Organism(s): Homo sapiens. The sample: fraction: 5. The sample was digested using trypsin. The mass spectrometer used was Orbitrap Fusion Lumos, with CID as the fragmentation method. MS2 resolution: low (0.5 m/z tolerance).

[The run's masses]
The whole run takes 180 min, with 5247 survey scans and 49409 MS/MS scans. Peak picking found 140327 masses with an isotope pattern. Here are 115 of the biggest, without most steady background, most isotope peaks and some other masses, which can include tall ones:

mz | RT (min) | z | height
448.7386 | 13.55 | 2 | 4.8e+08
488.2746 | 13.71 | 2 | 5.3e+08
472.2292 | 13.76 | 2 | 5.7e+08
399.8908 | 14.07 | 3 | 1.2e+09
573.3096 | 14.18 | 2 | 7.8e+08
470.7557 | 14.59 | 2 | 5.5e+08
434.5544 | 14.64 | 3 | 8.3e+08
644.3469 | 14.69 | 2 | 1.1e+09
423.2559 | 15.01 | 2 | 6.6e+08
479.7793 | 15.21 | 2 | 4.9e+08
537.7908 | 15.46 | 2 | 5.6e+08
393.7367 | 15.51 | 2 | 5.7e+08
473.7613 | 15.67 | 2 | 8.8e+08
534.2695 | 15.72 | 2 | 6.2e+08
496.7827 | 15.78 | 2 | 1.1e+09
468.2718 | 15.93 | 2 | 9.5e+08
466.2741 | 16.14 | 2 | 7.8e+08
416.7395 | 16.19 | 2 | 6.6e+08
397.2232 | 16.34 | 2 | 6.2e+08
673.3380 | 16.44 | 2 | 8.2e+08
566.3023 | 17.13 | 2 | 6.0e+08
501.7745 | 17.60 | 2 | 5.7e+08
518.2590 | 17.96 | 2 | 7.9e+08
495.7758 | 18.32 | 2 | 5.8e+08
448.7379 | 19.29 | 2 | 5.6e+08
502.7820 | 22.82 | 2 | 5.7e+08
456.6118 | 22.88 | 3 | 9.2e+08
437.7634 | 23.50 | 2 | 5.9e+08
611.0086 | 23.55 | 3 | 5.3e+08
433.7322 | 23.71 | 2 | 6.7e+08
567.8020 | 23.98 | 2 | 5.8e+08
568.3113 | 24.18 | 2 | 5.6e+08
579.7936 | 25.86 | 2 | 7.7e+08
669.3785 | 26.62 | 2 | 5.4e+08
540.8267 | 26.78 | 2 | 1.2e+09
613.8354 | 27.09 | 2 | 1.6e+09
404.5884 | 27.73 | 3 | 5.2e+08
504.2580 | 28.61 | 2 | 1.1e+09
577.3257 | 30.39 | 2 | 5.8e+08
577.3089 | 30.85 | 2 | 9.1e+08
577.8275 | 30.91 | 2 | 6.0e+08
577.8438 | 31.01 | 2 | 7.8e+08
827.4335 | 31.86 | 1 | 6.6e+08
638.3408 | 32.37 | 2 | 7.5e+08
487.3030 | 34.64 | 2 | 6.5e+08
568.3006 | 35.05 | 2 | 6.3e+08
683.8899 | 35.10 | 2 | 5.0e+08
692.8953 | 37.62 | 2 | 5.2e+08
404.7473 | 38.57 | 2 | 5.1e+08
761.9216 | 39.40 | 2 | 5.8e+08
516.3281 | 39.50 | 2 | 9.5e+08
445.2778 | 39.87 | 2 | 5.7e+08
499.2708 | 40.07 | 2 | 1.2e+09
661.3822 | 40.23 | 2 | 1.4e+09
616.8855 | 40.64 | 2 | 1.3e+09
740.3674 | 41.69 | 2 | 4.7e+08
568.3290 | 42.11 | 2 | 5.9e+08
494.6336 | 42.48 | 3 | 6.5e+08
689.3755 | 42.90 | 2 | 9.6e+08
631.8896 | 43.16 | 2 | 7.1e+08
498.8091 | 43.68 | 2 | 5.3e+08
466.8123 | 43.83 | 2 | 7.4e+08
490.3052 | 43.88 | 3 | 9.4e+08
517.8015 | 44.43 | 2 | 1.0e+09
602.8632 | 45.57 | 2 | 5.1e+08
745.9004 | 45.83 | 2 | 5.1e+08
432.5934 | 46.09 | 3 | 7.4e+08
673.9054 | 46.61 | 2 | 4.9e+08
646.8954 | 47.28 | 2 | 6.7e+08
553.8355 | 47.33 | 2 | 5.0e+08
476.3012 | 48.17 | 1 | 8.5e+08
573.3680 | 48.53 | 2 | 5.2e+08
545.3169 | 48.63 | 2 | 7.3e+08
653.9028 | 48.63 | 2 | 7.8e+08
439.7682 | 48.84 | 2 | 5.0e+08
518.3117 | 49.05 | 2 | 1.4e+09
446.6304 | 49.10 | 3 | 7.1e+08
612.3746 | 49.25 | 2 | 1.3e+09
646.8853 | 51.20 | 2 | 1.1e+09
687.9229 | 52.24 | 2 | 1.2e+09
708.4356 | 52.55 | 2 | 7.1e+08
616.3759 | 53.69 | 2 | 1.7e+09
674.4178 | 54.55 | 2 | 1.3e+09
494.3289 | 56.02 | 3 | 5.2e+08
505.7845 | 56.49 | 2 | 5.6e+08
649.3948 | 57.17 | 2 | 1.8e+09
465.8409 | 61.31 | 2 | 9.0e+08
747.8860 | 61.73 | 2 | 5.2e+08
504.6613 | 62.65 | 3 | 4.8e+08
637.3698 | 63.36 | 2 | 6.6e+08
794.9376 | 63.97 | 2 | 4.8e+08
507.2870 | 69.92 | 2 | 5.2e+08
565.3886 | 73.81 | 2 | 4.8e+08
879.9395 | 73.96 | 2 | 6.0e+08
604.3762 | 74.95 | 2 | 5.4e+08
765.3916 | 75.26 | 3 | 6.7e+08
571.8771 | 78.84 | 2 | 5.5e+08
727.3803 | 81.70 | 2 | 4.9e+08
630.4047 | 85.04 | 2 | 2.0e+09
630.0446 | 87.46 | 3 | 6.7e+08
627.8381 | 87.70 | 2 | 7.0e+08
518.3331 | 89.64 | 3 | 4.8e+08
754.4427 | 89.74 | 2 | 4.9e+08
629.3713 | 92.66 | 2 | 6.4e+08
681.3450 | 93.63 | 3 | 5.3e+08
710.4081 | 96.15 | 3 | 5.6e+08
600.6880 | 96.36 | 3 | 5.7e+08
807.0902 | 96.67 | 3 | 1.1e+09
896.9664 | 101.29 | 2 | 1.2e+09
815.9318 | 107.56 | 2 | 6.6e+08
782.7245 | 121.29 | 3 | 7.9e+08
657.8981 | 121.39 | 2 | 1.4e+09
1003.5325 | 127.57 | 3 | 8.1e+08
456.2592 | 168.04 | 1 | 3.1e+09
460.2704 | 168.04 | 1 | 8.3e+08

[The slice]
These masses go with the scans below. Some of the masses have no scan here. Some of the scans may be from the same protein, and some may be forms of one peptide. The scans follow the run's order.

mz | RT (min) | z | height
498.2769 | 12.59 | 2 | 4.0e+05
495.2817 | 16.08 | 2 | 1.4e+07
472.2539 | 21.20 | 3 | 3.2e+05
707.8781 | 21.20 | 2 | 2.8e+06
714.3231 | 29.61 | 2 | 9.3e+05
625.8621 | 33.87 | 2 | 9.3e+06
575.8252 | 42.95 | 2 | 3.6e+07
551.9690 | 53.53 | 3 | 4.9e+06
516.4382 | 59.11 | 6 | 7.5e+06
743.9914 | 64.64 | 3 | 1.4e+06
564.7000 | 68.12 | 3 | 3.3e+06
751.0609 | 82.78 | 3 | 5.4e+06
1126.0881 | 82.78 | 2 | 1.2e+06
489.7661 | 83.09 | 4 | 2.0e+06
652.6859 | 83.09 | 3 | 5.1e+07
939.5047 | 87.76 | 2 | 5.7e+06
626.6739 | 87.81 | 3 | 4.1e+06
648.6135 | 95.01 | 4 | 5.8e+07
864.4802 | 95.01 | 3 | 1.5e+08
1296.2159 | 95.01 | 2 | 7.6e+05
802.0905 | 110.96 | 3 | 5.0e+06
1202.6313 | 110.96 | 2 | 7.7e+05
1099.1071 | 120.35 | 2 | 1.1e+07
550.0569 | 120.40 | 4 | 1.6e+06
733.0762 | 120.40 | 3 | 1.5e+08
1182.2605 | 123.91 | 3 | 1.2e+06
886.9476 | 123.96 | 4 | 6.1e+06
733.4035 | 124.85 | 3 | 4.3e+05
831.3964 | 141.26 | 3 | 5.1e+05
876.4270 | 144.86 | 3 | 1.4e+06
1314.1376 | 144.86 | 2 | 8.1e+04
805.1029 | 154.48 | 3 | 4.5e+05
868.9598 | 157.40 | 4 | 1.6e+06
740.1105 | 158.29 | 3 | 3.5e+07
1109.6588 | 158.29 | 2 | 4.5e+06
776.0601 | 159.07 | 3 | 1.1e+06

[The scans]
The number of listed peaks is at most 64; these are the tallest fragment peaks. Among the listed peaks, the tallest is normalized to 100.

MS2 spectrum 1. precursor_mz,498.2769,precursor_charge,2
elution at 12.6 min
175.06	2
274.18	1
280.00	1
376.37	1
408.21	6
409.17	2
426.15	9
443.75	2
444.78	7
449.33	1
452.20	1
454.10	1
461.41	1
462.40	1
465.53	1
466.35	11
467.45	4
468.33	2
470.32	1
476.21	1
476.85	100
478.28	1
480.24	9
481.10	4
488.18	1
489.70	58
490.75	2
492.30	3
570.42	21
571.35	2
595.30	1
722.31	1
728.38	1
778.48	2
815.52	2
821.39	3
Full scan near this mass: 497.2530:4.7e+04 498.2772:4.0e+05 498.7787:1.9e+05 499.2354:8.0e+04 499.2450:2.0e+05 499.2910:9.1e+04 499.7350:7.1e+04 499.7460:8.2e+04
Marked peaks: no assignments
Plausible peptides: unidentified

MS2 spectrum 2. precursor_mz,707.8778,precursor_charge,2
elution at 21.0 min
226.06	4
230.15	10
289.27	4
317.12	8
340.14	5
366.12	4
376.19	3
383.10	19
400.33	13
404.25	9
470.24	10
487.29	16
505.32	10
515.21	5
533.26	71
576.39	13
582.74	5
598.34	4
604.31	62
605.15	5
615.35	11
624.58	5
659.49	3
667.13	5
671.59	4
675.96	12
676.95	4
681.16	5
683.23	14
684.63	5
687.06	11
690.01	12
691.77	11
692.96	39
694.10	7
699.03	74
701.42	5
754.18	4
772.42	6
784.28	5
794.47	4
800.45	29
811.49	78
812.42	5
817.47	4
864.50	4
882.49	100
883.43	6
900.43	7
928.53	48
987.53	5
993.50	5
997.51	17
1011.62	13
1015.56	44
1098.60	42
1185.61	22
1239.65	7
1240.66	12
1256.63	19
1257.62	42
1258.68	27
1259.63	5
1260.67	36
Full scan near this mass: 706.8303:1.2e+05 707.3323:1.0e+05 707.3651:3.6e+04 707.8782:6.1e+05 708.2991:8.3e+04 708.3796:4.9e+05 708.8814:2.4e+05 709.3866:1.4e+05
Marked peaks: 289.27 -> a_1, 317.12 -> b_1, 376.19 -> a_2, 400.33 -> y_3, 404.25 -> b_2, 470.24 -> y_4-NH3, 487.29 -> y_4, 505.32 -> a_3, 515.21 -> b_3-H2O, 533.26 -> b_3, 576.39 -> a_4, 598.34 -> y_5-NH3, 604.31 -> b_4, 605.15 -> b_4 13C, 615.35 -> y_5, 699.03 -> parent-H2O^2, 701.42 -> b_5, 772.42 -> a_6, 794.47 -> y_7-NH3, 800.45 -> b_6, 811.49 -> y_7, 812.42 -> y_7 13C, 864.50 -> y_8-H2O, 882.49 -> y_8, 883.43 -> y_8 13C, 900.43 -> a_7, 928.53 -> b_7, 987.53 -> a_8, 993.50 -> y_9-H2O, 997.51 -> b_8-H2O, 1011.62 -> y_9, 1015.56 -> b_8, 1098.60 -> y_10, 1240.66 -> b_10
Plausible peptides: {"[TMT6plex]-SSEAPVQSPQR": "very strong, 99%"}
From: Ankyrin repeat domain-containing protein 27 (ANKRD27, Q96NW4)

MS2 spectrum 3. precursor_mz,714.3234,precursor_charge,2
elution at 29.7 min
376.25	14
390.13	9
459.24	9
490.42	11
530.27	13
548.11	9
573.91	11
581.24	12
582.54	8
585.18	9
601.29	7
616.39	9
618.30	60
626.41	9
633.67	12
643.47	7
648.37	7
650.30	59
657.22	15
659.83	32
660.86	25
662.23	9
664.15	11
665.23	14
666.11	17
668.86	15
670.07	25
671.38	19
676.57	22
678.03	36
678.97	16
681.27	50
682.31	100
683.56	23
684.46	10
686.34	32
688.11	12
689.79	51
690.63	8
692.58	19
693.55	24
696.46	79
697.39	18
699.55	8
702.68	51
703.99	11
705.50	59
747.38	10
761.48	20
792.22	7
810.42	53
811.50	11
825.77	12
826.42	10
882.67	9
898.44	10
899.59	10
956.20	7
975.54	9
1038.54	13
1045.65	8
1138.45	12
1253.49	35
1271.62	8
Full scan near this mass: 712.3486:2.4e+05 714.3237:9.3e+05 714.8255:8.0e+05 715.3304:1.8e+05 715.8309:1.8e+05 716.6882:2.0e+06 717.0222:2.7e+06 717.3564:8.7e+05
Marked peaks: 390.13 -> b_1, 601.29 -> b_3-NH3, 618.30 -> b_3, 681.27 -> y_5, 705.50 -> parent-H2O^2, 747.38 -> b_4, 792.22 -> y_6-H2O, 810.42 -> y_6, 811.50 -> y_6 13C, 975.54 -> b_6, 1038.54 -> y_8, 1138.45 -> b_7, 1253.49 -> b_8
Plausible peptides: {"[TMT6plex]-C[Carbamidomethyl]LDENNYDR": "very strong, 99%"}
From: Coiled-coil-helix-coiled-coil-helix domain-containing protein 7 (CHCHD7, Q9BUK0)

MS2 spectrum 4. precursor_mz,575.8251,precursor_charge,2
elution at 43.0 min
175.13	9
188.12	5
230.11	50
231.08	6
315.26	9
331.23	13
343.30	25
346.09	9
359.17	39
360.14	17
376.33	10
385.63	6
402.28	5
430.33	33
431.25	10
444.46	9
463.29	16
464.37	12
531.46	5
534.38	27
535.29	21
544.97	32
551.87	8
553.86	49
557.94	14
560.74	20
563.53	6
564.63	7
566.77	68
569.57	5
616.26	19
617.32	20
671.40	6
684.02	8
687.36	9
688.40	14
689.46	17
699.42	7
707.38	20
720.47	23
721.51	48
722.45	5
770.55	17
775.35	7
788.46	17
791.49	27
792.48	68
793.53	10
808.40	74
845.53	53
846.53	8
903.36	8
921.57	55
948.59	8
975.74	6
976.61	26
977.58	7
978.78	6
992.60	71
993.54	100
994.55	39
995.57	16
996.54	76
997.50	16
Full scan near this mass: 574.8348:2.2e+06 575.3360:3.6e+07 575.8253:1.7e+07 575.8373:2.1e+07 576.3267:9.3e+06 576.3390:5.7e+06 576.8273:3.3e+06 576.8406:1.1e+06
Marked peaks: 175.13 -> y_1, 315.26 -> a_1, 343.30 -> b_1, 444.46 -> b_2, 566.77 -> parent-H2O^2, 671.40 -> b_5-H2O, 689.46 -> b_5, 707.38 -> y_7, 770.55 -> b_6-H2O, 788.46 -> b_6, 808.40 -> y_8, 845.53 -> b_7, 846.53 -> b_7 13C, 948.59 -> a_8, 976.61 -> b_8, 977.58 -> b_8 13C
Plausible peptides: {"[TMT6plex]-LTGSTVGMR": "strong, 90%"}
From: Diphosphomevalonate decarboxylase (MVD, P53602)

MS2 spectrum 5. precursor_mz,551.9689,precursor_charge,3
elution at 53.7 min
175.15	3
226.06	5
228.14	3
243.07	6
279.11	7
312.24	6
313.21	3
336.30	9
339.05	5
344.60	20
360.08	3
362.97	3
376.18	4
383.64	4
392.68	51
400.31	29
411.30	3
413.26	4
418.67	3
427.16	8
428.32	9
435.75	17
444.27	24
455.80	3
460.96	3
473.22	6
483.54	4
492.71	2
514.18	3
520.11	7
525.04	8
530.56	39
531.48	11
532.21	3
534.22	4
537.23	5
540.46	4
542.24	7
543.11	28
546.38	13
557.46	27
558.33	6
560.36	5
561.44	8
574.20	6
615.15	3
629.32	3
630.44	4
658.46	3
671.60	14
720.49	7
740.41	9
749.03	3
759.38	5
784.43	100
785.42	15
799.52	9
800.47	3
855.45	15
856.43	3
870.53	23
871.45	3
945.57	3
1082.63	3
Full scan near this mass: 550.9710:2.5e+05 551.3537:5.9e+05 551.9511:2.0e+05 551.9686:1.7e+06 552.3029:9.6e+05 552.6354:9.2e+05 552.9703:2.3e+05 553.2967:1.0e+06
Marked peaks: 175.15 -> y_1, 312.24 -> y_2, 336.30 -> b_4^2, 392.68 -> y_6^2, 400.31 -> b_5^2, 428.32 -> y_7^2, 435.75 -> b_6^2, 444.27 -> b_2, 546.38 -> parent-H2O^3, 557.46 -> b_3, 558.33 -> b_3 13C, 671.60 -> b_4 or b_10^2, 740.41 -> b_11^2, 784.43 -> y_6, 785.42 -> y_6 13C, 799.52 -> b_5, 800.47 -> b_5 13C, 855.45 -> y_7, 856.43 -> y_7 13C, 870.53 -> b_6, 871.45 -> b_6 13C, 1082.63 -> b_8
Plausible peptides: {"[TMT6plex]-TLLNQAPDM[Oxidation]LHR": "very strong, 99%"}
From: Ras GTPase-activating protein-binding protein 1 (G3BP1, Q13283)

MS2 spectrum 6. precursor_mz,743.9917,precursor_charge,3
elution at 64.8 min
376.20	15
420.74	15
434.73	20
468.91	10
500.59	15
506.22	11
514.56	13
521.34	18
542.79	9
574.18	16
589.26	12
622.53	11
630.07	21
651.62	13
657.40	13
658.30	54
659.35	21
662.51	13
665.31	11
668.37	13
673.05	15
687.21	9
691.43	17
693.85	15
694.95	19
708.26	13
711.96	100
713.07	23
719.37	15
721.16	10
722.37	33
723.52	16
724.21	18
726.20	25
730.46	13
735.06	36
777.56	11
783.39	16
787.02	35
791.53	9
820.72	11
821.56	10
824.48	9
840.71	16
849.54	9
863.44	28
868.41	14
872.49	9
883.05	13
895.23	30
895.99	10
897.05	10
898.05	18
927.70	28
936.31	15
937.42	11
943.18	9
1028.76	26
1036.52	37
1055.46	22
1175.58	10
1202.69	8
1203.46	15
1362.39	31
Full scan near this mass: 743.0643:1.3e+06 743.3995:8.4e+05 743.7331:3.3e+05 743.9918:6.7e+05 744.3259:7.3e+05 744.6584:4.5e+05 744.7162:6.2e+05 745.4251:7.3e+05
Marked peaks: 376.20 -> y_1, 434.73 -> b_5^2, 521.34 -> b_2, 658.30 -> b_3, 659.35 -> b_3 13C, 665.31 -> y_3, 668.37 -> b_8^2, 726.20 -> b_9^2, 783.39 -> b_10^2, 787.02 -> y_10^2, 863.44 -> b_11^2, 868.41 -> b_5, 895.23 -> y_5, 1055.46 -> y_6, 1175.58 -> b_7, 1202.69 -> y_7, 1362.39 -> y_8
Plausible peptides: {"[TMT6plex]-MC[Carbamidomethyl]HPLC[Carbamidomethyl]FC[Carbamidomethyl]DDC[Carbamidomethyl]EK[TMT6plex]": "very strong, 99%"}
From: Ankyrin repeat domain-containing protein 27 (ANKRD27, Q96NW4)

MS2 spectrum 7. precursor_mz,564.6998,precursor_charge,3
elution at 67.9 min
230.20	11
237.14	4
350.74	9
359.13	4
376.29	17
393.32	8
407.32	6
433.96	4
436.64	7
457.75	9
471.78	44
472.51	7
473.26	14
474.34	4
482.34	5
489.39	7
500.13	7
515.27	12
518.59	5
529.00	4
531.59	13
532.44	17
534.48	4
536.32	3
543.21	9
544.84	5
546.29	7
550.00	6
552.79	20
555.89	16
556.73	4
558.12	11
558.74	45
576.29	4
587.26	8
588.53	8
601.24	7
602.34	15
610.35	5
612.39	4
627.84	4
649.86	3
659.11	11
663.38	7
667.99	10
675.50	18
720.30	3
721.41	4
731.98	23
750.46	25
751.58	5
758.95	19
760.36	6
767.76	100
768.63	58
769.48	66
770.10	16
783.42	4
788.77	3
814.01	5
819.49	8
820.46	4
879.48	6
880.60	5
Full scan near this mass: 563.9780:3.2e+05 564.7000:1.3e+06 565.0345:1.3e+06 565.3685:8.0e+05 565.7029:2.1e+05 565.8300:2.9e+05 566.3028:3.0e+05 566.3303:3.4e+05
Marked peaks: 350.74 -> b_2^2, 376.29 -> y_1, 471.78 -> b_4^2, 489.39 -> y_2, 515.27 -> b_5^2, 576.29 -> y_3, 602.34 -> b_7^2, 659.11 -> b_8^2, 663.38 -> y_4, 675.50 -> y_8^2, 750.46 -> y_5, 751.58 -> y_5 13C, 879.48 -> y_6
Plausible peptides: {"[TMT6plex]-LK[TMT6plex]LESSSLK[TMT6plex]": "very strong, 99%"}
From: Telomere-associated protein RIF1 (RIF1, Q5UIP0)

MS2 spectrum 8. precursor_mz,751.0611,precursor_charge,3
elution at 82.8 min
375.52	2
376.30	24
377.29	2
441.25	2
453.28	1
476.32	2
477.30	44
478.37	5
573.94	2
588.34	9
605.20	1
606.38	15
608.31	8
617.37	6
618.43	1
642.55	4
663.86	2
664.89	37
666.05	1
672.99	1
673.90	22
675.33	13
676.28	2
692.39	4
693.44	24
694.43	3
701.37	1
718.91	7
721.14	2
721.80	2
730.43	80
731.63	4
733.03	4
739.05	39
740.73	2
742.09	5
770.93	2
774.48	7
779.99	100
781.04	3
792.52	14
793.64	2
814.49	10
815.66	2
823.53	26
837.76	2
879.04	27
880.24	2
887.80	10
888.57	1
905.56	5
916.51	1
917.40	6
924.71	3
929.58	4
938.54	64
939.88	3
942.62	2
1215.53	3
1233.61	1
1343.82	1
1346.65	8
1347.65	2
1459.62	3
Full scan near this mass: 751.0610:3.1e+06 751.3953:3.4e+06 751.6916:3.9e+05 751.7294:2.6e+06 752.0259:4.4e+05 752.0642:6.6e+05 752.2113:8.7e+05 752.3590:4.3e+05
Marked peaks: 376.30 -> y_1, 377.29 -> y_1 13C, 477.30 -> y_2, 478.37 -> y_2 13C, 573.94 -> b_8^2, 588.34 -> b_3, 606.38 -> y_3, 608.31 -> b_9-H2O^2, 617.37 -> b_9^2, 664.89 -> b_10-H2O^2, 673.90 -> b_10^2, 675.33 -> a_4 or y_4-H2O, 693.44 -> y_4, 694.43 -> y_4 13C, 730.43 -> b_11^2, 774.48 -> y_5-H2O, 779.99 -> b_12^2, 792.52 -> y_5, 793.64 -> y_5 13C, 814.49 -> b_13-H2O^2, 823.53 -> b_13^2 or y_13-H2O^2, 879.04 -> b_14-H2O^2, 887.80 -> b_14^2, 905.56 -> y_6, 917.40 -> b_6, 929.58 -> b_15-H2O^2, 938.54 -> b_15^2, 1215.53 -> b_9-H2O, 1233.61 -> b_9, 1346.65 -> b_10, 1347.65 -> b_10 13C, 1459.62 -> b_11
Plausible peptides: {"[TMT6plex]-EDNDTINDSLIVSETK[TMT6plex]": "very strong, 99%"}
From: Telomere-associated protein RIF1 (RIF1, Q5UIP0)

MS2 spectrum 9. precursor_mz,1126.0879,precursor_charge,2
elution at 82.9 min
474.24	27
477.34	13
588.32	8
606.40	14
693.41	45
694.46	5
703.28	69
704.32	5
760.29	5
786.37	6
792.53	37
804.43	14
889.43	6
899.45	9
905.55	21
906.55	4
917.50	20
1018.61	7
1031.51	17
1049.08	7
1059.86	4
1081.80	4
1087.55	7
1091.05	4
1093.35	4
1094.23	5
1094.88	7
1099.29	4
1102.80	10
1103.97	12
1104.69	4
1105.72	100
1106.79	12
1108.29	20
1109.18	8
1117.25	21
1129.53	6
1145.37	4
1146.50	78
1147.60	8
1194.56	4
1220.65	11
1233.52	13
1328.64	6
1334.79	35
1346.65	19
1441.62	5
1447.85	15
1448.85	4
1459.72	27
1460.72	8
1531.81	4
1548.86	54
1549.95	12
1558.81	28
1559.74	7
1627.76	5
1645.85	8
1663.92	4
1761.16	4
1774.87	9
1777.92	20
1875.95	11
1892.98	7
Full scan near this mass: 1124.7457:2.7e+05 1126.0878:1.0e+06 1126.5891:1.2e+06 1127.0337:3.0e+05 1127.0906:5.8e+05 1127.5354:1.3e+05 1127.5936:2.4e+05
The same neutral mass as scan 8, in a different charge state and at about the same time. Shared peaks include that scan's b_9, b_10, b_11, y_2, y_3, y_4, y_5 and y_6.
Marked peaks: 474.24 -> b_2, 477.34 -> y_2, 588.32 -> b_3, 606.40 -> y_3, 693.41 -> y_4, 694.46 -> y_4 13C, 703.28 -> b_4, 704.32 -> b_4 13C, 786.37 -> b_5-H2O, 792.53 -> y_5, 804.43 -> b_5, 889.43 -> a_6, 899.45 -> b_6-H2O, 905.55 -> y_6, 906.55 -> y_6 13C, 917.50 -> b_6, 1018.61 -> y_7, 1031.51 -> b_7, 1105.72 -> y_8, 1106.79 -> y_8 13C, 1117.25 -> parent-H2O^2, 1129.53 -> b_8-NH3, 1146.50 -> b_8, 1147.60 -> b_8 13C, 1220.65 -> y_9, 1233.52 -> b_9, 1328.64 -> b_10-H2O, 1334.79 -> y_10, 1346.65 -> b_10, 1441.62 -> b_11-H2O, 1447.85 -> y_11, 1448.85 -> y_11 13C, 1459.72 -> b_11, 1460.72 -> b_11 13C, 1531.81 -> y_12-NH3, 1548.86 -> y_12, 1549.95 -> y_12 13C, 1558.81 -> b_12, 1559.74 -> b_12 13C, 1627.76 -> b_13-H2O, 1645.85 -> b_13, 1663.92 -> y_13, 1774.87 -> b_14, 1777.92 -> y_14, 1875.95 -> b_15, 1892.98 -> y_15
Plausible peptides: {"[TMT6plex]-EDNDTINDSLIVSETK[TMT6plex]": "very strong, 99%"}
From: Telomere-associated protein RIF1 (RIF1, Q5UIP0)

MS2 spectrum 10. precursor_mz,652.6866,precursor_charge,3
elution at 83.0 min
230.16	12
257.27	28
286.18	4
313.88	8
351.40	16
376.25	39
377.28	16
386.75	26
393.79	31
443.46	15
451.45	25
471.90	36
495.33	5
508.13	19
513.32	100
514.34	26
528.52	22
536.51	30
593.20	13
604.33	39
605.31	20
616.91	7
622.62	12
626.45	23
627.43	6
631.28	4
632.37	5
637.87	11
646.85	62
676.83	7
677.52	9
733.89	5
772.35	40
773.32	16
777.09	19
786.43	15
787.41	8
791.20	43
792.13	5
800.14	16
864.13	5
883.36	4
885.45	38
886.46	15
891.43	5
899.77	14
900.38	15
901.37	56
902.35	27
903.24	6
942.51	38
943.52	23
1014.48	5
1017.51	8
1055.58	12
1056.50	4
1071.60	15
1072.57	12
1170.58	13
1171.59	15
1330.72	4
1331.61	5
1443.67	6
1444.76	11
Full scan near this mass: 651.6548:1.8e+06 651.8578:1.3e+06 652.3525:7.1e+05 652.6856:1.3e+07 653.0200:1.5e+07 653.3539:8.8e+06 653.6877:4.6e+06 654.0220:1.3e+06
Marked peaks: 257.27 -> y_2^2, 313.88 -> y_3^2, 351.40 -> b_4^2, 376.25 -> y_1, 386.75 -> b_5^2, 393.79 -> y_4^2, 443.46 -> b_6^2, 451.45 -> y_5^2, 471.90 -> b_7^2, 495.33 -> y_2-H2O, 508.13 -> y_6^2, 513.32 -> y_2, 514.34 -> y_2 13C, 528.52 -> b_8^2, 536.51 -> y_7^2, 593.20 -> y_8^2, 604.33 -> b_3, 605.31 -> b_3 13C, 626.45 -> y_3, 627.43 -> y_3 13C, 646.85 -> parent-H2O^3, 676.83 -> y_10^2, 733.89 -> y_11^2, 772.35 -> b_5, 773.32 -> b_5 13C, 786.43 -> y_4, 787.41 -> y_4 13C, 791.20 -> b_12^2, 883.36 -> y_5-H2O, 885.45 -> b_6, 886.46 -> b_6 13C, 901.37 -> y_5, 902.35 -> y_5 13C, 942.51 -> b_7, 943.52 -> b_7 13C, 1014.48 -> y_6, 1055.58 -> b_8, 1056.50 -> b_8 13C, 1071.60 -> y_7, 1072.57 -> y_7 13C, 1170.58 -> b_9, 1330.72 -> b_10, 1443.67 -> b_11
Plausible peptides: {"[TMT6plex]-EMNPALGIDC[Carbamidomethyl]LHK[TMT6plex]": "very strong, 99%"}
From: T-complex protein 1 subunit epsilon (CCT5, P48643)

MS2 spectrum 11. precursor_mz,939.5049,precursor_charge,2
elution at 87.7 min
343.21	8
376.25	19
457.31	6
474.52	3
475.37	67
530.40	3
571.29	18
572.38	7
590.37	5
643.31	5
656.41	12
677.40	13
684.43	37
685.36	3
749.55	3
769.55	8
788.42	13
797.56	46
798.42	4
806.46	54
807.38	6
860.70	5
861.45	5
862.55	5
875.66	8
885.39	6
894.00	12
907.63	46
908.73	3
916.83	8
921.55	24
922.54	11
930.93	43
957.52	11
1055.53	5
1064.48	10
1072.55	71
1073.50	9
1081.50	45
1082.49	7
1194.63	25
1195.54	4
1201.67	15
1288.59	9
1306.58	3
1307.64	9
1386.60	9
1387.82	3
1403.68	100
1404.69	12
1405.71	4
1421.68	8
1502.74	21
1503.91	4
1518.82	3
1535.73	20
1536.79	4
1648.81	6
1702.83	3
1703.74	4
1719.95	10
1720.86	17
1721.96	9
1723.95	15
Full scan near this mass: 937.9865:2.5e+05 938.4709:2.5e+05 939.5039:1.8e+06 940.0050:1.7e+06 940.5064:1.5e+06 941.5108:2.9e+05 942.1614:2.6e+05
Marked peaks: 343.21 -> b_1, 376.25 -> y_1, 475.37 -> y_2, 571.29 -> b_3, 590.37 -> y_3, 656.41 -> a_4, 677.40 -> y_4, 684.43 -> b_4, 685.36 -> b_4 13C, 769.55 -> a_5, 788.42 -> y_5-H2O, 797.56 -> b_5, 798.42 -> b_5 13C, 806.46 -> y_5, 807.38 -> y_5 13C, 921.55 -> y_6, 922.54 -> y_6 13C, 930.93 -> parent-H2O^2, 957.52 -> b_6, 1055.53 -> b_7-NH3, 1064.48 -> y_7-NH3, 1072.55 -> b_7, 1073.50 -> b_7 13C, 1081.50 -> y_7, 1082.49 -> y_7 13C, 1194.63 -> y_8, 1195.54 -> y_8 13C, 1201.67 -> b_8, 1288.59 -> b_9, 1307.64 -> y_9, 1386.60 -> b_10-NH3, 1403.68 -> b_10, 1421.68 -> y_10, 1502.74 -> b_11, 1503.91 -> b_11 13C, 1518.82 -> y_11-NH3, 1535.73 -> y_11, 1536.79 -> y_11 13C
Plausible peptides: {"[TMT6plex]-LNNLIC[Carbamidomethyl]DESDVK[TMT6plex]": "very strong, 99%"}
From: Elongator complex protein 4 (ELP4, Q96EB1)

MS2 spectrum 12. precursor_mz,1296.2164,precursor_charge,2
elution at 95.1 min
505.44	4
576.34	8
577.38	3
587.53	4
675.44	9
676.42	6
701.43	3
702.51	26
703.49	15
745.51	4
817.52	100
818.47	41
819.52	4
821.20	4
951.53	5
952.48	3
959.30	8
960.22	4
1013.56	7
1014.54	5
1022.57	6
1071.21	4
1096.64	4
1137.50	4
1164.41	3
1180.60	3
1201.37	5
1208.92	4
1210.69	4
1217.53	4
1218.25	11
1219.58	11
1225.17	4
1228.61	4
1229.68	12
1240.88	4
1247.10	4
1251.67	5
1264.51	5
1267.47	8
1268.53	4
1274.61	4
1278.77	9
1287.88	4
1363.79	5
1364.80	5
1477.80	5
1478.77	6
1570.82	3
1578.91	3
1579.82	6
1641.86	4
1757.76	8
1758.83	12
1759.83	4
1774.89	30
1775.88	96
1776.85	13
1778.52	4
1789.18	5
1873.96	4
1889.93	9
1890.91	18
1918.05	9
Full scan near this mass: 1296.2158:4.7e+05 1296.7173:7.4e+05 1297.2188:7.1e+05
Marked peaks: 505.44 -> y_2, 576.34 -> y_3, 577.38 -> y_3 13C, 587.53 -> b_1, 675.44 -> y_4, 702.51 -> b_2, 703.49 -> b_2 13C, 817.52 -> b_3, 818.47 -> b_3 13C, 951.53 -> y_6, 952.48 -> y_6 13C, 1013.56 -> b_5, 1014.54 -> b_5 13C, 1022.57 -> y_7, 1096.64 -> b_6-H2O, 1210.69 -> b_7-H2O, 1228.61 -> b_7, 1363.79 -> y_10, 1364.80 -> y_10 13C, 1477.80 -> y_11, 1578.91 -> y_12, 1774.89 -> y_14, 1889.93 -> y_15
Plausible peptides: {"[TMT6plex]-K[TMT6plex]DDPVTNLNNAFEVAEK[TMT6plex]": "very strong, 99%"}
From: Alpha-actinin-4 (ACTN4, O43707)

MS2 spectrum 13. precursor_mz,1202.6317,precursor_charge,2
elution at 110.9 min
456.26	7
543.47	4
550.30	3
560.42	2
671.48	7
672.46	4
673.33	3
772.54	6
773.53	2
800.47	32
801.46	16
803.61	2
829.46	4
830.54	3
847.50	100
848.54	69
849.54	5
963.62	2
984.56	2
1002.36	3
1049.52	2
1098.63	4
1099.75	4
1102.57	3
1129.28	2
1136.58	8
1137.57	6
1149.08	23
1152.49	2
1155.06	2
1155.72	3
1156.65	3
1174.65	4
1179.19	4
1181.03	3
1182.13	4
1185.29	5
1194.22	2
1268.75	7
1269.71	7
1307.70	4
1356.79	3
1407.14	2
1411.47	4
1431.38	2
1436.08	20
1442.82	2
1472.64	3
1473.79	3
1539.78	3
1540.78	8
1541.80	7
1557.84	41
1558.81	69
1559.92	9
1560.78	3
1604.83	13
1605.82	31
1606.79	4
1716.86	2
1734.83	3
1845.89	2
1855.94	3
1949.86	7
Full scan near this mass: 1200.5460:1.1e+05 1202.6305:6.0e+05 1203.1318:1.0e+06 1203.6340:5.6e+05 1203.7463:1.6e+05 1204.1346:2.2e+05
Marked peaks: 456.26 -> b_2, 543.47 -> b_3, 550.30 -> y_4, 671.48 -> b_4, 772.54 -> a_5, 800.47 -> b_5, 801.46 -> b_5 13C, 829.46 -> y_7-H2O, 847.50 -> y_7, 848.54 -> y_7 13C, 984.56 -> b_7, 1049.52 -> y_9, 1098.63 -> b_8, 1136.58 -> y_10, 1155.72 -> b_9, 1156.65 -> b_9 13C, 1268.75 -> b_10, 1269.71 -> b_10 13C, 1442.82 -> b_12, 1539.78 -> b_13-H2O, 1540.78 -> b_13-NH3, 1541.80 -> b_13-NH3 13C, 1557.84 -> b_13, 1604.83 -> y_15, 1716.86 -> y_16-NH3
Plausible peptides: {"[TMT6plex]-LLSQEPSNGISSDPTVFLDR": "very strong, 99%"}
From: Transportin-3 (TNPO3, Q9Y5L0)

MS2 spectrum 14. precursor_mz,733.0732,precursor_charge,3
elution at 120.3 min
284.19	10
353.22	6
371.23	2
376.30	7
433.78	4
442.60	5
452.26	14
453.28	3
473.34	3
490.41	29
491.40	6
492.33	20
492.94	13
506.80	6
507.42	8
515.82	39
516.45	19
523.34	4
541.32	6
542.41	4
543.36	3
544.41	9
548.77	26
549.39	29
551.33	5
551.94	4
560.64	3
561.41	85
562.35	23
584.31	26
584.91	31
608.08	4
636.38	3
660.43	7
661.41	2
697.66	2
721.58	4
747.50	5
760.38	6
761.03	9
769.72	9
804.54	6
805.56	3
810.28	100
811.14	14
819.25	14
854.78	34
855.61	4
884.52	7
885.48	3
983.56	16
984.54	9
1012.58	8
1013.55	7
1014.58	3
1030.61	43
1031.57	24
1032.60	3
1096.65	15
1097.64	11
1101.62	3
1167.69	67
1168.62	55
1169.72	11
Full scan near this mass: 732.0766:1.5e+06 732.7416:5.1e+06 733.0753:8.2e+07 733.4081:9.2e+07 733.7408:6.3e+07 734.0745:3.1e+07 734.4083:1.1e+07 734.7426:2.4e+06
Marked peaks: 376.30 -> y_1, 473.34 -> y_2-NH3, 490.41 -> y_2, 491.40 -> y_2 13C, 492.33 -> b_6^2, 515.82 -> y_8^2, 544.41 -> y_3-NH3, 551.33 -> y_9^2, 561.41 -> y_3, 562.35 -> y_3 13C, 584.31 -> b_8^2, 608.08 -> y_10^2, 636.38 -> b_3, 660.43 -> y_4, 661.41 -> y_4 13C, 747.50 -> y_5, 769.72 -> b_12^2, 804.54 -> y_6, 805.56 -> y_6 13C, 810.28 -> b_13-H2O^2, 819.25 -> b_13^2, 854.78 -> b_14^2, 884.52 -> b_5, 885.48 -> b_5 13C, 983.56 -> b_6, 984.54 -> b_6 13C, 1012.58 -> y_8-H2O, 1030.61 -> y_8, 1031.57 -> y_8 13C, 1096.65 -> b_7, 1097.64 -> b_7 13C, 1101.62 -> y_9, 1167.69 -> b_8, 1168.62 -> b_8 13C
Plausible peptides: {"[TMT6plex]-FMQTFVLAPEGSVANK[TMT6plex]": "very strong, 99%"}
From: Ras GTPase-activating protein-binding protein 1 (G3BP1, Q13283)

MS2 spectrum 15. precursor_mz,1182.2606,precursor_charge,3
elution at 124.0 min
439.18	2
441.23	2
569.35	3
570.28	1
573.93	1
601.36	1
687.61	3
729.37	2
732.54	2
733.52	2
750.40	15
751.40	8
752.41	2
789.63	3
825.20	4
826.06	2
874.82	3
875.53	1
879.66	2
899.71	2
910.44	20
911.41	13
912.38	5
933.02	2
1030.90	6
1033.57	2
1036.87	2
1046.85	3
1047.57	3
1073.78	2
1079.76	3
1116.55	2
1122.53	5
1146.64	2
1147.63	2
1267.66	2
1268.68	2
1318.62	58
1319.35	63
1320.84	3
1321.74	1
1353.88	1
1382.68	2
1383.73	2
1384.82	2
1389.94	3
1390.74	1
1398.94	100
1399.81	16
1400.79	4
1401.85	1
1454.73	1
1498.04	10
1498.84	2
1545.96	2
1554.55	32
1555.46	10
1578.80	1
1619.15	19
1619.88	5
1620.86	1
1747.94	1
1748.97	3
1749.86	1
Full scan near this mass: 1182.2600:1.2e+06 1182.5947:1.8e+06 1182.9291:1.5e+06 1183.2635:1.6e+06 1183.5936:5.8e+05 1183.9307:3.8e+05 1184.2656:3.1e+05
Marked peaks: 750.40 -> y_6, 751.40 -> y_6 13C, 789.63 -> b_14^2, 825.20 -> b_15^2, 874.82 -> b_16^2, 910.44 -> y_7, 911.41 -> y_7 13C, 1046.85 -> b_19^2, 1146.64 -> b_10, 1147.63 -> b_10 13C, 1318.62 -> b_22^2, 1747.94 -> b_16
Plausible peptides: {"[TMT6plex]-VVYGGGAAEISC[Carbamidomethyl]ALAVSQEADK[TMT6plex]C[Carbamidomethyl]PTLEQY": "strong, 90%"}
From: T-complex protein 1 subunit epsilon (CCT5, P48643)

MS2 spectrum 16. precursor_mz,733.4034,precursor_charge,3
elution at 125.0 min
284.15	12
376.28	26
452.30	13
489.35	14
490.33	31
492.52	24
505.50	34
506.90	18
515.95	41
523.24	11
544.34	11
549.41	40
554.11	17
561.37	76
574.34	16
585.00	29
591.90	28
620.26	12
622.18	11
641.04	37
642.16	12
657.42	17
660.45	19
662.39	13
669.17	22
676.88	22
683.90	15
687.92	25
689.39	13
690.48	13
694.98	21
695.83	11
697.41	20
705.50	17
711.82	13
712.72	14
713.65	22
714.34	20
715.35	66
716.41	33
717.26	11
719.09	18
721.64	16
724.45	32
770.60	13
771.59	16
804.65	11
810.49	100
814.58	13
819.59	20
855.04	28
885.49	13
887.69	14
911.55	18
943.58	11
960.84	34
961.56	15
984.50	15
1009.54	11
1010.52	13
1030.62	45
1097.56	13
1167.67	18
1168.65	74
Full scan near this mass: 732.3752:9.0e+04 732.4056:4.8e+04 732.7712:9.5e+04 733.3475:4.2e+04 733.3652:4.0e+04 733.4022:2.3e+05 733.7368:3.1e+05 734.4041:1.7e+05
Relative to scan 14, the neutral mass is about 0.99 Da heavier. Recurring here: that scan's b_13^2, b_14^2, y_1, y_2, y_3, y_4, y_8 and y_8^2.
Marked peaks: 376.28 -> y_1, 490.33 -> y_2, 515.95 -> y_8^2, 544.34 -> y_3-NH3, 549.41 -> b_7^2, 561.37 -> y_3, 585.00 -> b_8^2, 657.42 -> y_11^2, 660.45 -> y_4, 810.49 -> b_13-H2O^2, 819.59 -> b_13^2, 855.04 -> b_14^2, 885.49 -> b_5, 911.55 -> y_15^2, 984.50 -> b_6, 1030.62 -> y_8, 1097.56 -> b_7, 1168.65 -> b_8
Plausible peptides: {"[TMT6plex]-FMQ[Deamidated]TFVLAPEGSVANK[TMT6plex]": "strong, 90%"}
From: Ras GTPase-activating protein-binding protein 1 (G3BP1, Q13283)

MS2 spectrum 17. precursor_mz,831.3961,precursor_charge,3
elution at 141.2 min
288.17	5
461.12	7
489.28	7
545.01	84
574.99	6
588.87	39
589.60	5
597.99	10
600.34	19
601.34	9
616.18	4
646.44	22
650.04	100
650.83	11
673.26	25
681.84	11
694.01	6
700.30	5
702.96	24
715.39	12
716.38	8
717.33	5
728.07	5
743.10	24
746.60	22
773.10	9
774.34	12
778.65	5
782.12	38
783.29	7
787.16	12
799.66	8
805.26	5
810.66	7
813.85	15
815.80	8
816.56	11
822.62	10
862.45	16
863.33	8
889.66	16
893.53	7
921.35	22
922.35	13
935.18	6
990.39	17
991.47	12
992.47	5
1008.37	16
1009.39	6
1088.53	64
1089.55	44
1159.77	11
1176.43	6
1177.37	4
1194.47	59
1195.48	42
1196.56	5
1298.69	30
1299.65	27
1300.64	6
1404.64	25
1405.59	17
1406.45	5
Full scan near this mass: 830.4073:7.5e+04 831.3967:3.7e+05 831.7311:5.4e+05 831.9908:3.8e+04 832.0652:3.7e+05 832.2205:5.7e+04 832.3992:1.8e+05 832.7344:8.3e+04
Marked peaks: 288.17 -> y_2, 545.01 -> y_9^2, 597.99 -> b_8^2, 600.34 -> y_5, 646.44 -> b_9^2, 650.04 -> y_11^2, 694.01 -> b_10-H2O^2, 702.96 -> b_10^2, 715.39 -> y_6, 717.33 -> b_4, 743.10 -> y_12^2, 774.34 -> b_5, 815.80 -> b_12^2, 862.45 -> y_7, 863.33 -> y_7 13C, 889.66 -> b_13^2, 921.35 -> b_6, 922.35 -> b_6 13C, 990.39 -> b_7-H2O, 991.47 -> y_8, 992.47 -> y_8 13C, 1008.37 -> b_7, 1009.39 -> b_7 13C, 1088.53 -> y_9, 1089.55 -> y_9 13C, 1159.77 -> b_18^2, 1176.43 -> b_8-H2O, 1177.37 -> b_8-H2O 13C, 1194.47 -> b_8, 1195.48 -> b_8 13C, 1298.69 -> y_11, 1299.65 -> y_11 13C, 1404.64 -> b_10, 1405.59 -> b_10 13C
Plausible peptides: {"[TMT6plex]-DPDC[Carbamidomethyl]GFSWPLPEFDPSQIR": "very strong, 99%"}
From: Folliculin-interacting protein 1 (FNIP1, Q8TF40)

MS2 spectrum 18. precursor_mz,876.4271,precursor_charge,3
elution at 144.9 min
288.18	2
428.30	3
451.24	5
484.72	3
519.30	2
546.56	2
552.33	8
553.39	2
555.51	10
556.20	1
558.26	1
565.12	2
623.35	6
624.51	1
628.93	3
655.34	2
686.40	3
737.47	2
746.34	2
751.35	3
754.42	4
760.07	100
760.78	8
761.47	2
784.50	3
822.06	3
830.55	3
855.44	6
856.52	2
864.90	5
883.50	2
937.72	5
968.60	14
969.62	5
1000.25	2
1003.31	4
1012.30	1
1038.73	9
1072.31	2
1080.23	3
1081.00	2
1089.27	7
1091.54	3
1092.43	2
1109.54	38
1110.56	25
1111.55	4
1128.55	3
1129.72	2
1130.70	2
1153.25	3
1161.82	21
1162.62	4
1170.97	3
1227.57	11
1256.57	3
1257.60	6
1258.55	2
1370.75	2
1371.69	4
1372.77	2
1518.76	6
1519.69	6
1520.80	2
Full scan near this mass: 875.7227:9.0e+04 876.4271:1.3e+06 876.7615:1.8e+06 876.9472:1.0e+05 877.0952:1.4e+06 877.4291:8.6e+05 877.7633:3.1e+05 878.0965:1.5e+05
Marked peaks: 288.18 -> y_2, 451.24 -> y_3, 552.33 -> y_4, 553.39 -> y_4 13C, 555.51 -> y_9^2, 623.35 -> y_5, 624.51 -> y_5 13C, 628.93 -> y_10^2, 655.34 -> b_4, 754.42 -> y_6, 760.07 -> b_11^2, 784.50 -> b_5, 830.55 -> y_13^2, 855.44 -> b_6, 856.52 -> b_6 13C, 968.60 -> b_7, 969.62 -> b_7 13C, 1038.73 -> b_16^2, 1089.27 -> b_17^2, 1091.54 -> y_9-H2O, 1092.43 -> y_9-H2O 13C, 1109.54 -> y_9, 1128.55 -> b_8, 1129.72 -> b_8 13C, 1161.82 -> b_18-H2O^2, 1227.57 -> b_19^2, 1256.57 -> y_10, 1257.60 -> b_9, 1258.55 -> b_9 13C, 1370.75 -> y_11, 1371.69 -> b_10, 1372.77 -> b_10 13C, 1518.76 -> b_11, 1519.69 -> b_11 13C
Plausible peptides: {"[TMT6plex]-NTPIEALC[Carbamidomethyl]ENFPEEMATYLR": "very strong, 99%"}
From: Casein kinase I isoform gamma-1 (CSNK1G1, Q9HCP0)

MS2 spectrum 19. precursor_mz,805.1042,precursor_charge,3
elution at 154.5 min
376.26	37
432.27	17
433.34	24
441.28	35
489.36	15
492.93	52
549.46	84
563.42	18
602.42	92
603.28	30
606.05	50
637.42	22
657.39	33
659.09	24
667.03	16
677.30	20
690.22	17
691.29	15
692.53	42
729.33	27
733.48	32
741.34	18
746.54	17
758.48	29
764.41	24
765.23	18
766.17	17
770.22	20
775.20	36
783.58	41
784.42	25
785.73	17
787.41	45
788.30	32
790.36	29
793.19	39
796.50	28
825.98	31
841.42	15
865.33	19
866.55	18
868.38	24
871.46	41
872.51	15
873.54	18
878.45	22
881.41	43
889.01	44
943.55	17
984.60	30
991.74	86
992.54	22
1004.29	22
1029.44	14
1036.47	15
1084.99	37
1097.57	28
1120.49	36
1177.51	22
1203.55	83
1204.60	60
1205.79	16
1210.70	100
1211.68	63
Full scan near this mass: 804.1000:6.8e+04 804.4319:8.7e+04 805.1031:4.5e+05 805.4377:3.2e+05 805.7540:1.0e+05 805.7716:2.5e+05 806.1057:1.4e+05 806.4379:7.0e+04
Marked peaks: 432.27 -> y_3, 433.34 -> y_7^2, 489.36 -> b_2, 563.42 -> y_4, 602.42 -> y_10^2, 606.05 -> b_9^2, 657.39 -> b_4, 659.09 -> y_11^2, 677.30 -> y_5, 764.41 -> y_6, 775.20 -> b_12^2, 825.98 -> b_13^2, 865.33 -> y_7, 871.46 -> b_6, 872.51 -> b_6 13C, 984.60 -> b_7, 991.74 -> b_16^2, 1084.99 -> b_17^2, 1097.57 -> b_8, 1120.49 -> b_18^2, 1203.55 -> y_10, 1204.60 -> y_10 13C, 1210.70 -> b_9, 1211.68 -> b_9 13C
Plausible peptides: {"[TMT6plex]-C[Carbamidomethyl]VAPVDIILPQITSNMWAR": "very strong, 99%"}
From: Telomere-associated protein RIF1 (RIF1, Q5UIP0)

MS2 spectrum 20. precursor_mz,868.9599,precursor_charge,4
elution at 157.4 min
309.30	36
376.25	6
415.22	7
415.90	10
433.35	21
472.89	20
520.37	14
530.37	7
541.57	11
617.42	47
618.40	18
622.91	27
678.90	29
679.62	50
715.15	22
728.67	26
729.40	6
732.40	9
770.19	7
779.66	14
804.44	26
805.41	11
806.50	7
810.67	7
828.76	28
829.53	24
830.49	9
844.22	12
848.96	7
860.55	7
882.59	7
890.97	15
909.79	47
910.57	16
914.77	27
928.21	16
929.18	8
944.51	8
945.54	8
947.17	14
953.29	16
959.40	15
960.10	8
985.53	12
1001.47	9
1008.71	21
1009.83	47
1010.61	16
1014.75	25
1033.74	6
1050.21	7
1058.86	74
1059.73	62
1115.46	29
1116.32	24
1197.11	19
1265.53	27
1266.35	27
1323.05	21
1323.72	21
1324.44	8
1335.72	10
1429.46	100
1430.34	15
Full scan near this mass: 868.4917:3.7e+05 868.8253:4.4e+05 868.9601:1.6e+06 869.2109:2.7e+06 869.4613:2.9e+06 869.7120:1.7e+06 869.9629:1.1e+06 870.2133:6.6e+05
Marked peaks: 309.30 -> y_4^2, 433.35 -> y_2, 472.89 -> y_7^2, 520.37 -> y_3, 541.57 -> y_8^2, 617.42 -> y_4, 618.40 -> y_4 13C, 678.90 -> b_10^2, 679.62 -> y_10^2, 715.15 -> y_11^2, 728.67 -> b_11^2, 732.40 -> y_5, 804.44 -> b_5, 805.41 -> b_5 13C, 828.76 -> y_13^2, 829.53 -> y_6, 830.49 -> y_6 13C, 909.79 -> b_14^2, 914.77 -> b_22^3, 928.21 -> y_15^2, 944.51 -> y_7, 959.40 -> b_15^2, 985.53 -> b_7-NH3 or b_24^3, 1009.83 -> y_16^2 or y_23^3, 1058.86 -> b_17^2 or y_17^2, 1197.11 -> b_19^2, 1265.53 -> b_20^2, 1323.05 -> b_21^2
Plausible peptides: {"[Acetyl]-M[Oxidation]EGAK[TMT6plex]PTLQLVYQAVQALYHDPDPSGK[TMT6plex]": "very strong, 99%"}
From: Transportin-3 (TNPO3, Q9Y5L0)

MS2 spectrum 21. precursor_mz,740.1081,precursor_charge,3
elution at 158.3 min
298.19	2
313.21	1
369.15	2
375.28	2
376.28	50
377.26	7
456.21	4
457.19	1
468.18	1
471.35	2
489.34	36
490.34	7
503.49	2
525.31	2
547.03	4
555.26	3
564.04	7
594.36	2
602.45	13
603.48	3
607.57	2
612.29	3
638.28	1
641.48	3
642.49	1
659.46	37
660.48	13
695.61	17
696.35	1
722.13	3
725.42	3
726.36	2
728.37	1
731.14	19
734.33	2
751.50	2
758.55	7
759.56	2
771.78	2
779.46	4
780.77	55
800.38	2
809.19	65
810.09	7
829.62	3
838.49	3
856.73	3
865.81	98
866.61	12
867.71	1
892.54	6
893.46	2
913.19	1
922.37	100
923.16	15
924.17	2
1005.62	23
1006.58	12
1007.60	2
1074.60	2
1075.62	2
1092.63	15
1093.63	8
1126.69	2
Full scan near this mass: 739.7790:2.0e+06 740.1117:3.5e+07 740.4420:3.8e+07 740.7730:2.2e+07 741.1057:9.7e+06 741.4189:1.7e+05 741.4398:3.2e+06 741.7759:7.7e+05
Marked peaks: 376.28 -> y_1, 377.26 -> y_1 13C, 489.34 -> y_2, 490.34 -> y_2 13C, 547.03 -> b_8^2, 564.04 -> y_9^2, 602.45 -> y_3, 603.48 -> y_3 13C, 641.48 -> y_4-H2O, 642.49 -> y_4-H2O 13C, 659.46 -> y_4, 660.48 -> y_4 13C, 695.61 -> b_11^2, 731.14 -> b_12^2, 758.55 -> y_5, 759.56 -> y_5 13C, 779.46 -> b_5, 780.77 -> b_13^2, 809.19 -> b_14^2, 829.62 -> y_6, 865.81 -> b_15^2, 892.54 -> b_6, 893.46 -> b_6 13C, 922.37 -> b_16^2, 1005.62 -> b_7, 1006.58 -> b_7 13C, 1074.60 -> b_8-H2O, 1092.63 -> b_8, 1093.63 -> b_8 13C, 1126.69 -> y_9
Plausible peptides: {"[TMT6plex]-SLDSFLLSPEAAVGLLK[TMT6plex]": "very strong, 99%"}
From: Transportin-3 (TNPO3, Q9Y5L0)

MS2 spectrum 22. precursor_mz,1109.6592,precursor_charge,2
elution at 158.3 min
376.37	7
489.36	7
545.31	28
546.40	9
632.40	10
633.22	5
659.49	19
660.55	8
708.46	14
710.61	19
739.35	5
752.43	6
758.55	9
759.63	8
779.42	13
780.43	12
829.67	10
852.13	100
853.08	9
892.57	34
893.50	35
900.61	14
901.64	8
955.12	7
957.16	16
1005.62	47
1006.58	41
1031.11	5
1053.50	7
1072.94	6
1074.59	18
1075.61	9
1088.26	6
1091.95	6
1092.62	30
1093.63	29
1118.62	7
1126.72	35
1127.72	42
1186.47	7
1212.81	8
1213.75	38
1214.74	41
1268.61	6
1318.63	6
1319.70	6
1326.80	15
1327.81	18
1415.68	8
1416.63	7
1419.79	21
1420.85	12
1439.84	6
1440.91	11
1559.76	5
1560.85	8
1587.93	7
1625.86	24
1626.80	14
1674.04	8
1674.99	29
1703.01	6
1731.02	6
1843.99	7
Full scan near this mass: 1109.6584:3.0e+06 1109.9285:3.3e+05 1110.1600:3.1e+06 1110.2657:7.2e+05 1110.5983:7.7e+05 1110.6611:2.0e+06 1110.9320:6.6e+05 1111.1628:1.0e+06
Same neutral mass as scan 21, at another charge and at about the same time. Recurring here: that scan's b_7, b_8, y_1, y_2, y_4, y_5, y_6 and y_9.
Marked peaks: 376.37 -> y_1, 489.36 -> y_2, 545.31 -> b_3, 546.40 -> b_3 13C, 632.40 -> b_4, 659.49 -> y_4, 660.55 -> y_4 13C, 758.55 -> y_5, 779.42 -> b_5, 829.67 -> y_6, 892.57 -> b_6, 900.61 -> y_7, 901.64 -> y_7 13C, 1005.62 -> b_7, 1074.59 -> b_8-H2O, 1075.61 -> b_8-H2O 13C, 1092.62 -> b_8, 1126.72 -> y_9, 1213.75 -> y_10, 1318.63 -> b_10, 1319.70 -> b_10 13C, 1326.80 -> y_11, 1439.84 -> y_12, 1559.76 -> b_13, 1674.04 -> y_14
Plausible peptides: {"[TMT6plex]-SLDSFLLSPEAAVGLLK[TMT6plex]": "very strong, 99%"}
From: Transportin-3 (TNPO3, Q9Y5L0)

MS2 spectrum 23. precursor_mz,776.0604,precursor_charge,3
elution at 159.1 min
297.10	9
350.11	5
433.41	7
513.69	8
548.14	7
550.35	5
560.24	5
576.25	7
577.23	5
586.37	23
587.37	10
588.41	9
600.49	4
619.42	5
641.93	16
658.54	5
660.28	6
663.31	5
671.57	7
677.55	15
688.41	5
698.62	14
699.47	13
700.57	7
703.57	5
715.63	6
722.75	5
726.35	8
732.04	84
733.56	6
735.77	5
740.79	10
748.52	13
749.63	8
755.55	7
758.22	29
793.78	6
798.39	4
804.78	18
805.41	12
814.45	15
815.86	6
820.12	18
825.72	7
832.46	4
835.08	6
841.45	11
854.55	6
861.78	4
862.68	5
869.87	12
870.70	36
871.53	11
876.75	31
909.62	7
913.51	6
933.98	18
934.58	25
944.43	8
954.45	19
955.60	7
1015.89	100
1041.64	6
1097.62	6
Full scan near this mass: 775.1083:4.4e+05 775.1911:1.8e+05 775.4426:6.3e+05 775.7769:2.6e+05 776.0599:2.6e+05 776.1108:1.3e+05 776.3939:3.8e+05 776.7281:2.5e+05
Marked peaks: 297.10 -> y_2, 586.37 -> b_3, 587.37 -> b_3 13C, 641.93 -> b_10^2, 688.41 -> y_5, 698.62 -> b_11^2, 755.55 -> b_12^2, 820.12 -> b_13^2, 841.45 -> b_6, 876.75 -> b_14^2, 933.98 -> b_15^2, 954.45 -> b_7, 955.60 -> b_7 13C, 1015.89 -> b_16^2
Plausible peptides: {"[TMT6plex]-VEQIAAIAQELNELDYYD": "strong, 90%"}
From: Alpha-actinin-4 (ACTN4, O43707) (or a close relative)

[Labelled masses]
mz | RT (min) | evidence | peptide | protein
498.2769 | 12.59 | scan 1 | unlabelled | -
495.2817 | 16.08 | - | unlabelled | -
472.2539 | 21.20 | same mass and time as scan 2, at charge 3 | [TMT6plex]-SSEAPVQSPQR | ANKRD27
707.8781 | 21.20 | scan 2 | [TMT6plex]-SSEAPVQSPQR | ANKRD27
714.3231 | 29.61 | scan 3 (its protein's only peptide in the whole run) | [TMT6plex]-C[Carbamidomethyl]LDENNYDR | CHCHD7 (rests on one peptide)
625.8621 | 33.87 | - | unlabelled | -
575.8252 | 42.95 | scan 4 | [TMT6plex]-LTGSTVGMR | MVD
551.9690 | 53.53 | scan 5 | [TMT6plex]-TLLNQAPDM[Oxidation]LHR | G3BP1
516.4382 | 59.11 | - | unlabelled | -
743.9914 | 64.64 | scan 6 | [TMT6plex]-MC[Carbamidomethyl]HPLC[Carbamidomethyl]FC[Carbamidomethyl]DDC[Carbamidomethyl]EK[TMT6plex] | ANKRD27
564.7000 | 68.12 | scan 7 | [TMT6plex]-LK[TMT6plex]LESSSLK[TMT6plex] | RIF1
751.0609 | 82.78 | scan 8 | [TMT6plex]-EDNDTINDSLIVSETK[TMT6plex] | RIF1
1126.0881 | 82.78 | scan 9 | [TMT6plex]-EDNDTINDSLIVSETK[TMT6plex] | RIF1
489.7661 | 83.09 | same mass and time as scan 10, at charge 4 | [TMT6plex]-EMNPALGIDC[Carbamidomethyl]LHK[TMT6plex] | CCT5
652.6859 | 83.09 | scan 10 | [TMT6plex]-EMNPALGIDC[Carbamidomethyl]LHK[TMT6plex] | CCT5
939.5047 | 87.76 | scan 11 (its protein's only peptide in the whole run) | [TMT6plex]-LNNLIC[Carbamidomethyl]DESDVK[TMT6plex] | ELP4 (rests on one peptide)
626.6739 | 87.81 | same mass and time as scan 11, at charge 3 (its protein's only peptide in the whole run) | [TMT6plex]-LNNLIC[Carbamidomethyl]DESDVK[TMT6plex] | ELP4 (rests on one peptide)
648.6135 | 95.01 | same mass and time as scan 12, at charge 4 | [TMT6plex]-K[TMT6plex]DDPVTNLNNAFEVAEK[TMT6plex] | ACTN4
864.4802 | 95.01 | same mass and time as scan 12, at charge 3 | [TMT6plex]-K[TMT6plex]DDPVTNLNNAFEVAEK[TMT6plex] | ACTN4
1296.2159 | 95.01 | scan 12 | [TMT6plex]-K[TMT6plex]DDPVTNLNNAFEVAEK[TMT6plex] | ACTN4
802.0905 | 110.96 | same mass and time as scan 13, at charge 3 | [TMT6plex]-LLSQEPSNGISSDPTVFLDR | TNPO3
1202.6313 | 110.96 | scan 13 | [TMT6plex]-LLSQEPSNGISSDPTVFLDR | TNPO3
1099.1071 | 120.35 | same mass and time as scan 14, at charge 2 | [TMT6plex]-FMQTFVLAPEGSVANK[TMT6plex] | G3BP1
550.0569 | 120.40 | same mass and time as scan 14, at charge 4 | [TMT6plex]-FMQTFVLAPEGSVANK[TMT6plex] | G3BP1
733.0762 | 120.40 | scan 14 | [TMT6plex]-FMQTFVLAPEGSVANK[TMT6plex] | G3BP1
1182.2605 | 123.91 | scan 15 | [TMT6plex]-VVYGGGAAEISC[Carbamidomethyl]ALAVSQEADK[TMT6plex]C[Carbamidomethyl]PTLEQY | CCT5
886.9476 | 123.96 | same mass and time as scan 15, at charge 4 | [TMT6plex]-VVYGGGAAEISC[Carbamidomethyl]ALAVSQEADK[TMT6plex]C[Carbamidomethyl]PTLEQY | CCT5
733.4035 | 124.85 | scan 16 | [TMT6plex]-FMQ[Deamidated]TFVLAPEGSVANK[TMT6plex] | G3BP1
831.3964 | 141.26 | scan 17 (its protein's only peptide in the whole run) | [TMT6plex]-DPDC[Carbamidomethyl]GFSWPLPEFDPSQIR | FNIP1 (rests on one peptide)
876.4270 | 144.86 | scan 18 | [TMT6plex]-NTPIEALC[Carbamidomethyl]ENFPEEMATYLR | CSNK1G1
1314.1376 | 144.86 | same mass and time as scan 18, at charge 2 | [TMT6plex]-NTPIEALC[Carbamidomethyl]ENFPEEMATYLR | CSNK1G1
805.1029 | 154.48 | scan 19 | [TMT6plex]-C[Carbamidomethyl]VAPVDIILPQITSNMWAR | RIF1
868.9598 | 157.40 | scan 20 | [Acetyl]-M[Oxidation]EGAK[TMT6plex]PTLQLVYQAVQALYHDPDPSGK[TMT6plex] | TNPO3
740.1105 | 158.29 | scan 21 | [TMT6plex]-SLDSFLLSPEAAVGLLK[TMT6plex] | TNPO3
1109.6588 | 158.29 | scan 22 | [TMT6plex]-SLDSFLLSPEAAVGLLK[TMT6plex] | TNPO3
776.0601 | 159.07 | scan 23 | [TMT6plex]-VEQIAAIAQELNELDYYD | ACTN4 (or a close relative)

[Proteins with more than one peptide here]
- Scans 2 and 6: 2 peptides of Ankyrin repeat domain-containing protein 27 (ANKRD27, Q96NW4). These scans cover residues 430-442 and 627-637 of its 1050 residues.
- Scans 5, 14 and 16: 2 peptides of Ras GTPase-activating protein-binding protein 1 (G3BP1, Q13283). These scans cover residues 21-32 and 108-123 of its 466 residues.
- Scans 7, 8, 9 and 19: 3 peptides of Telomere-associated protein RIF1 (RIF1, Q5UIP0). These scans cover residues 1026-1034, 1802-1817 and 2298-2316 of its 2472 residues.
- Scans 10 and 15: 2 peptides of T-complex protein 1 subunit epsilon (CCT5, P48643). These scans cover residues 418-446 and 484-496 of its 541 residues.
- Scans 12 and 23: 2 peptides of Alpha-actinin-4 (ACTN4, O43707). These scans cover residues 217-233 and 470-487 of its 911 residues. 1 of the peptides could also come from a close relative.
- Scans 13, 20, 21 and 22: 3 peptides of Transportin-3 (TNPO3, Q9Y5L0). These scans cover residues 1-27, 547-563 and 595-614 of its 923 residues.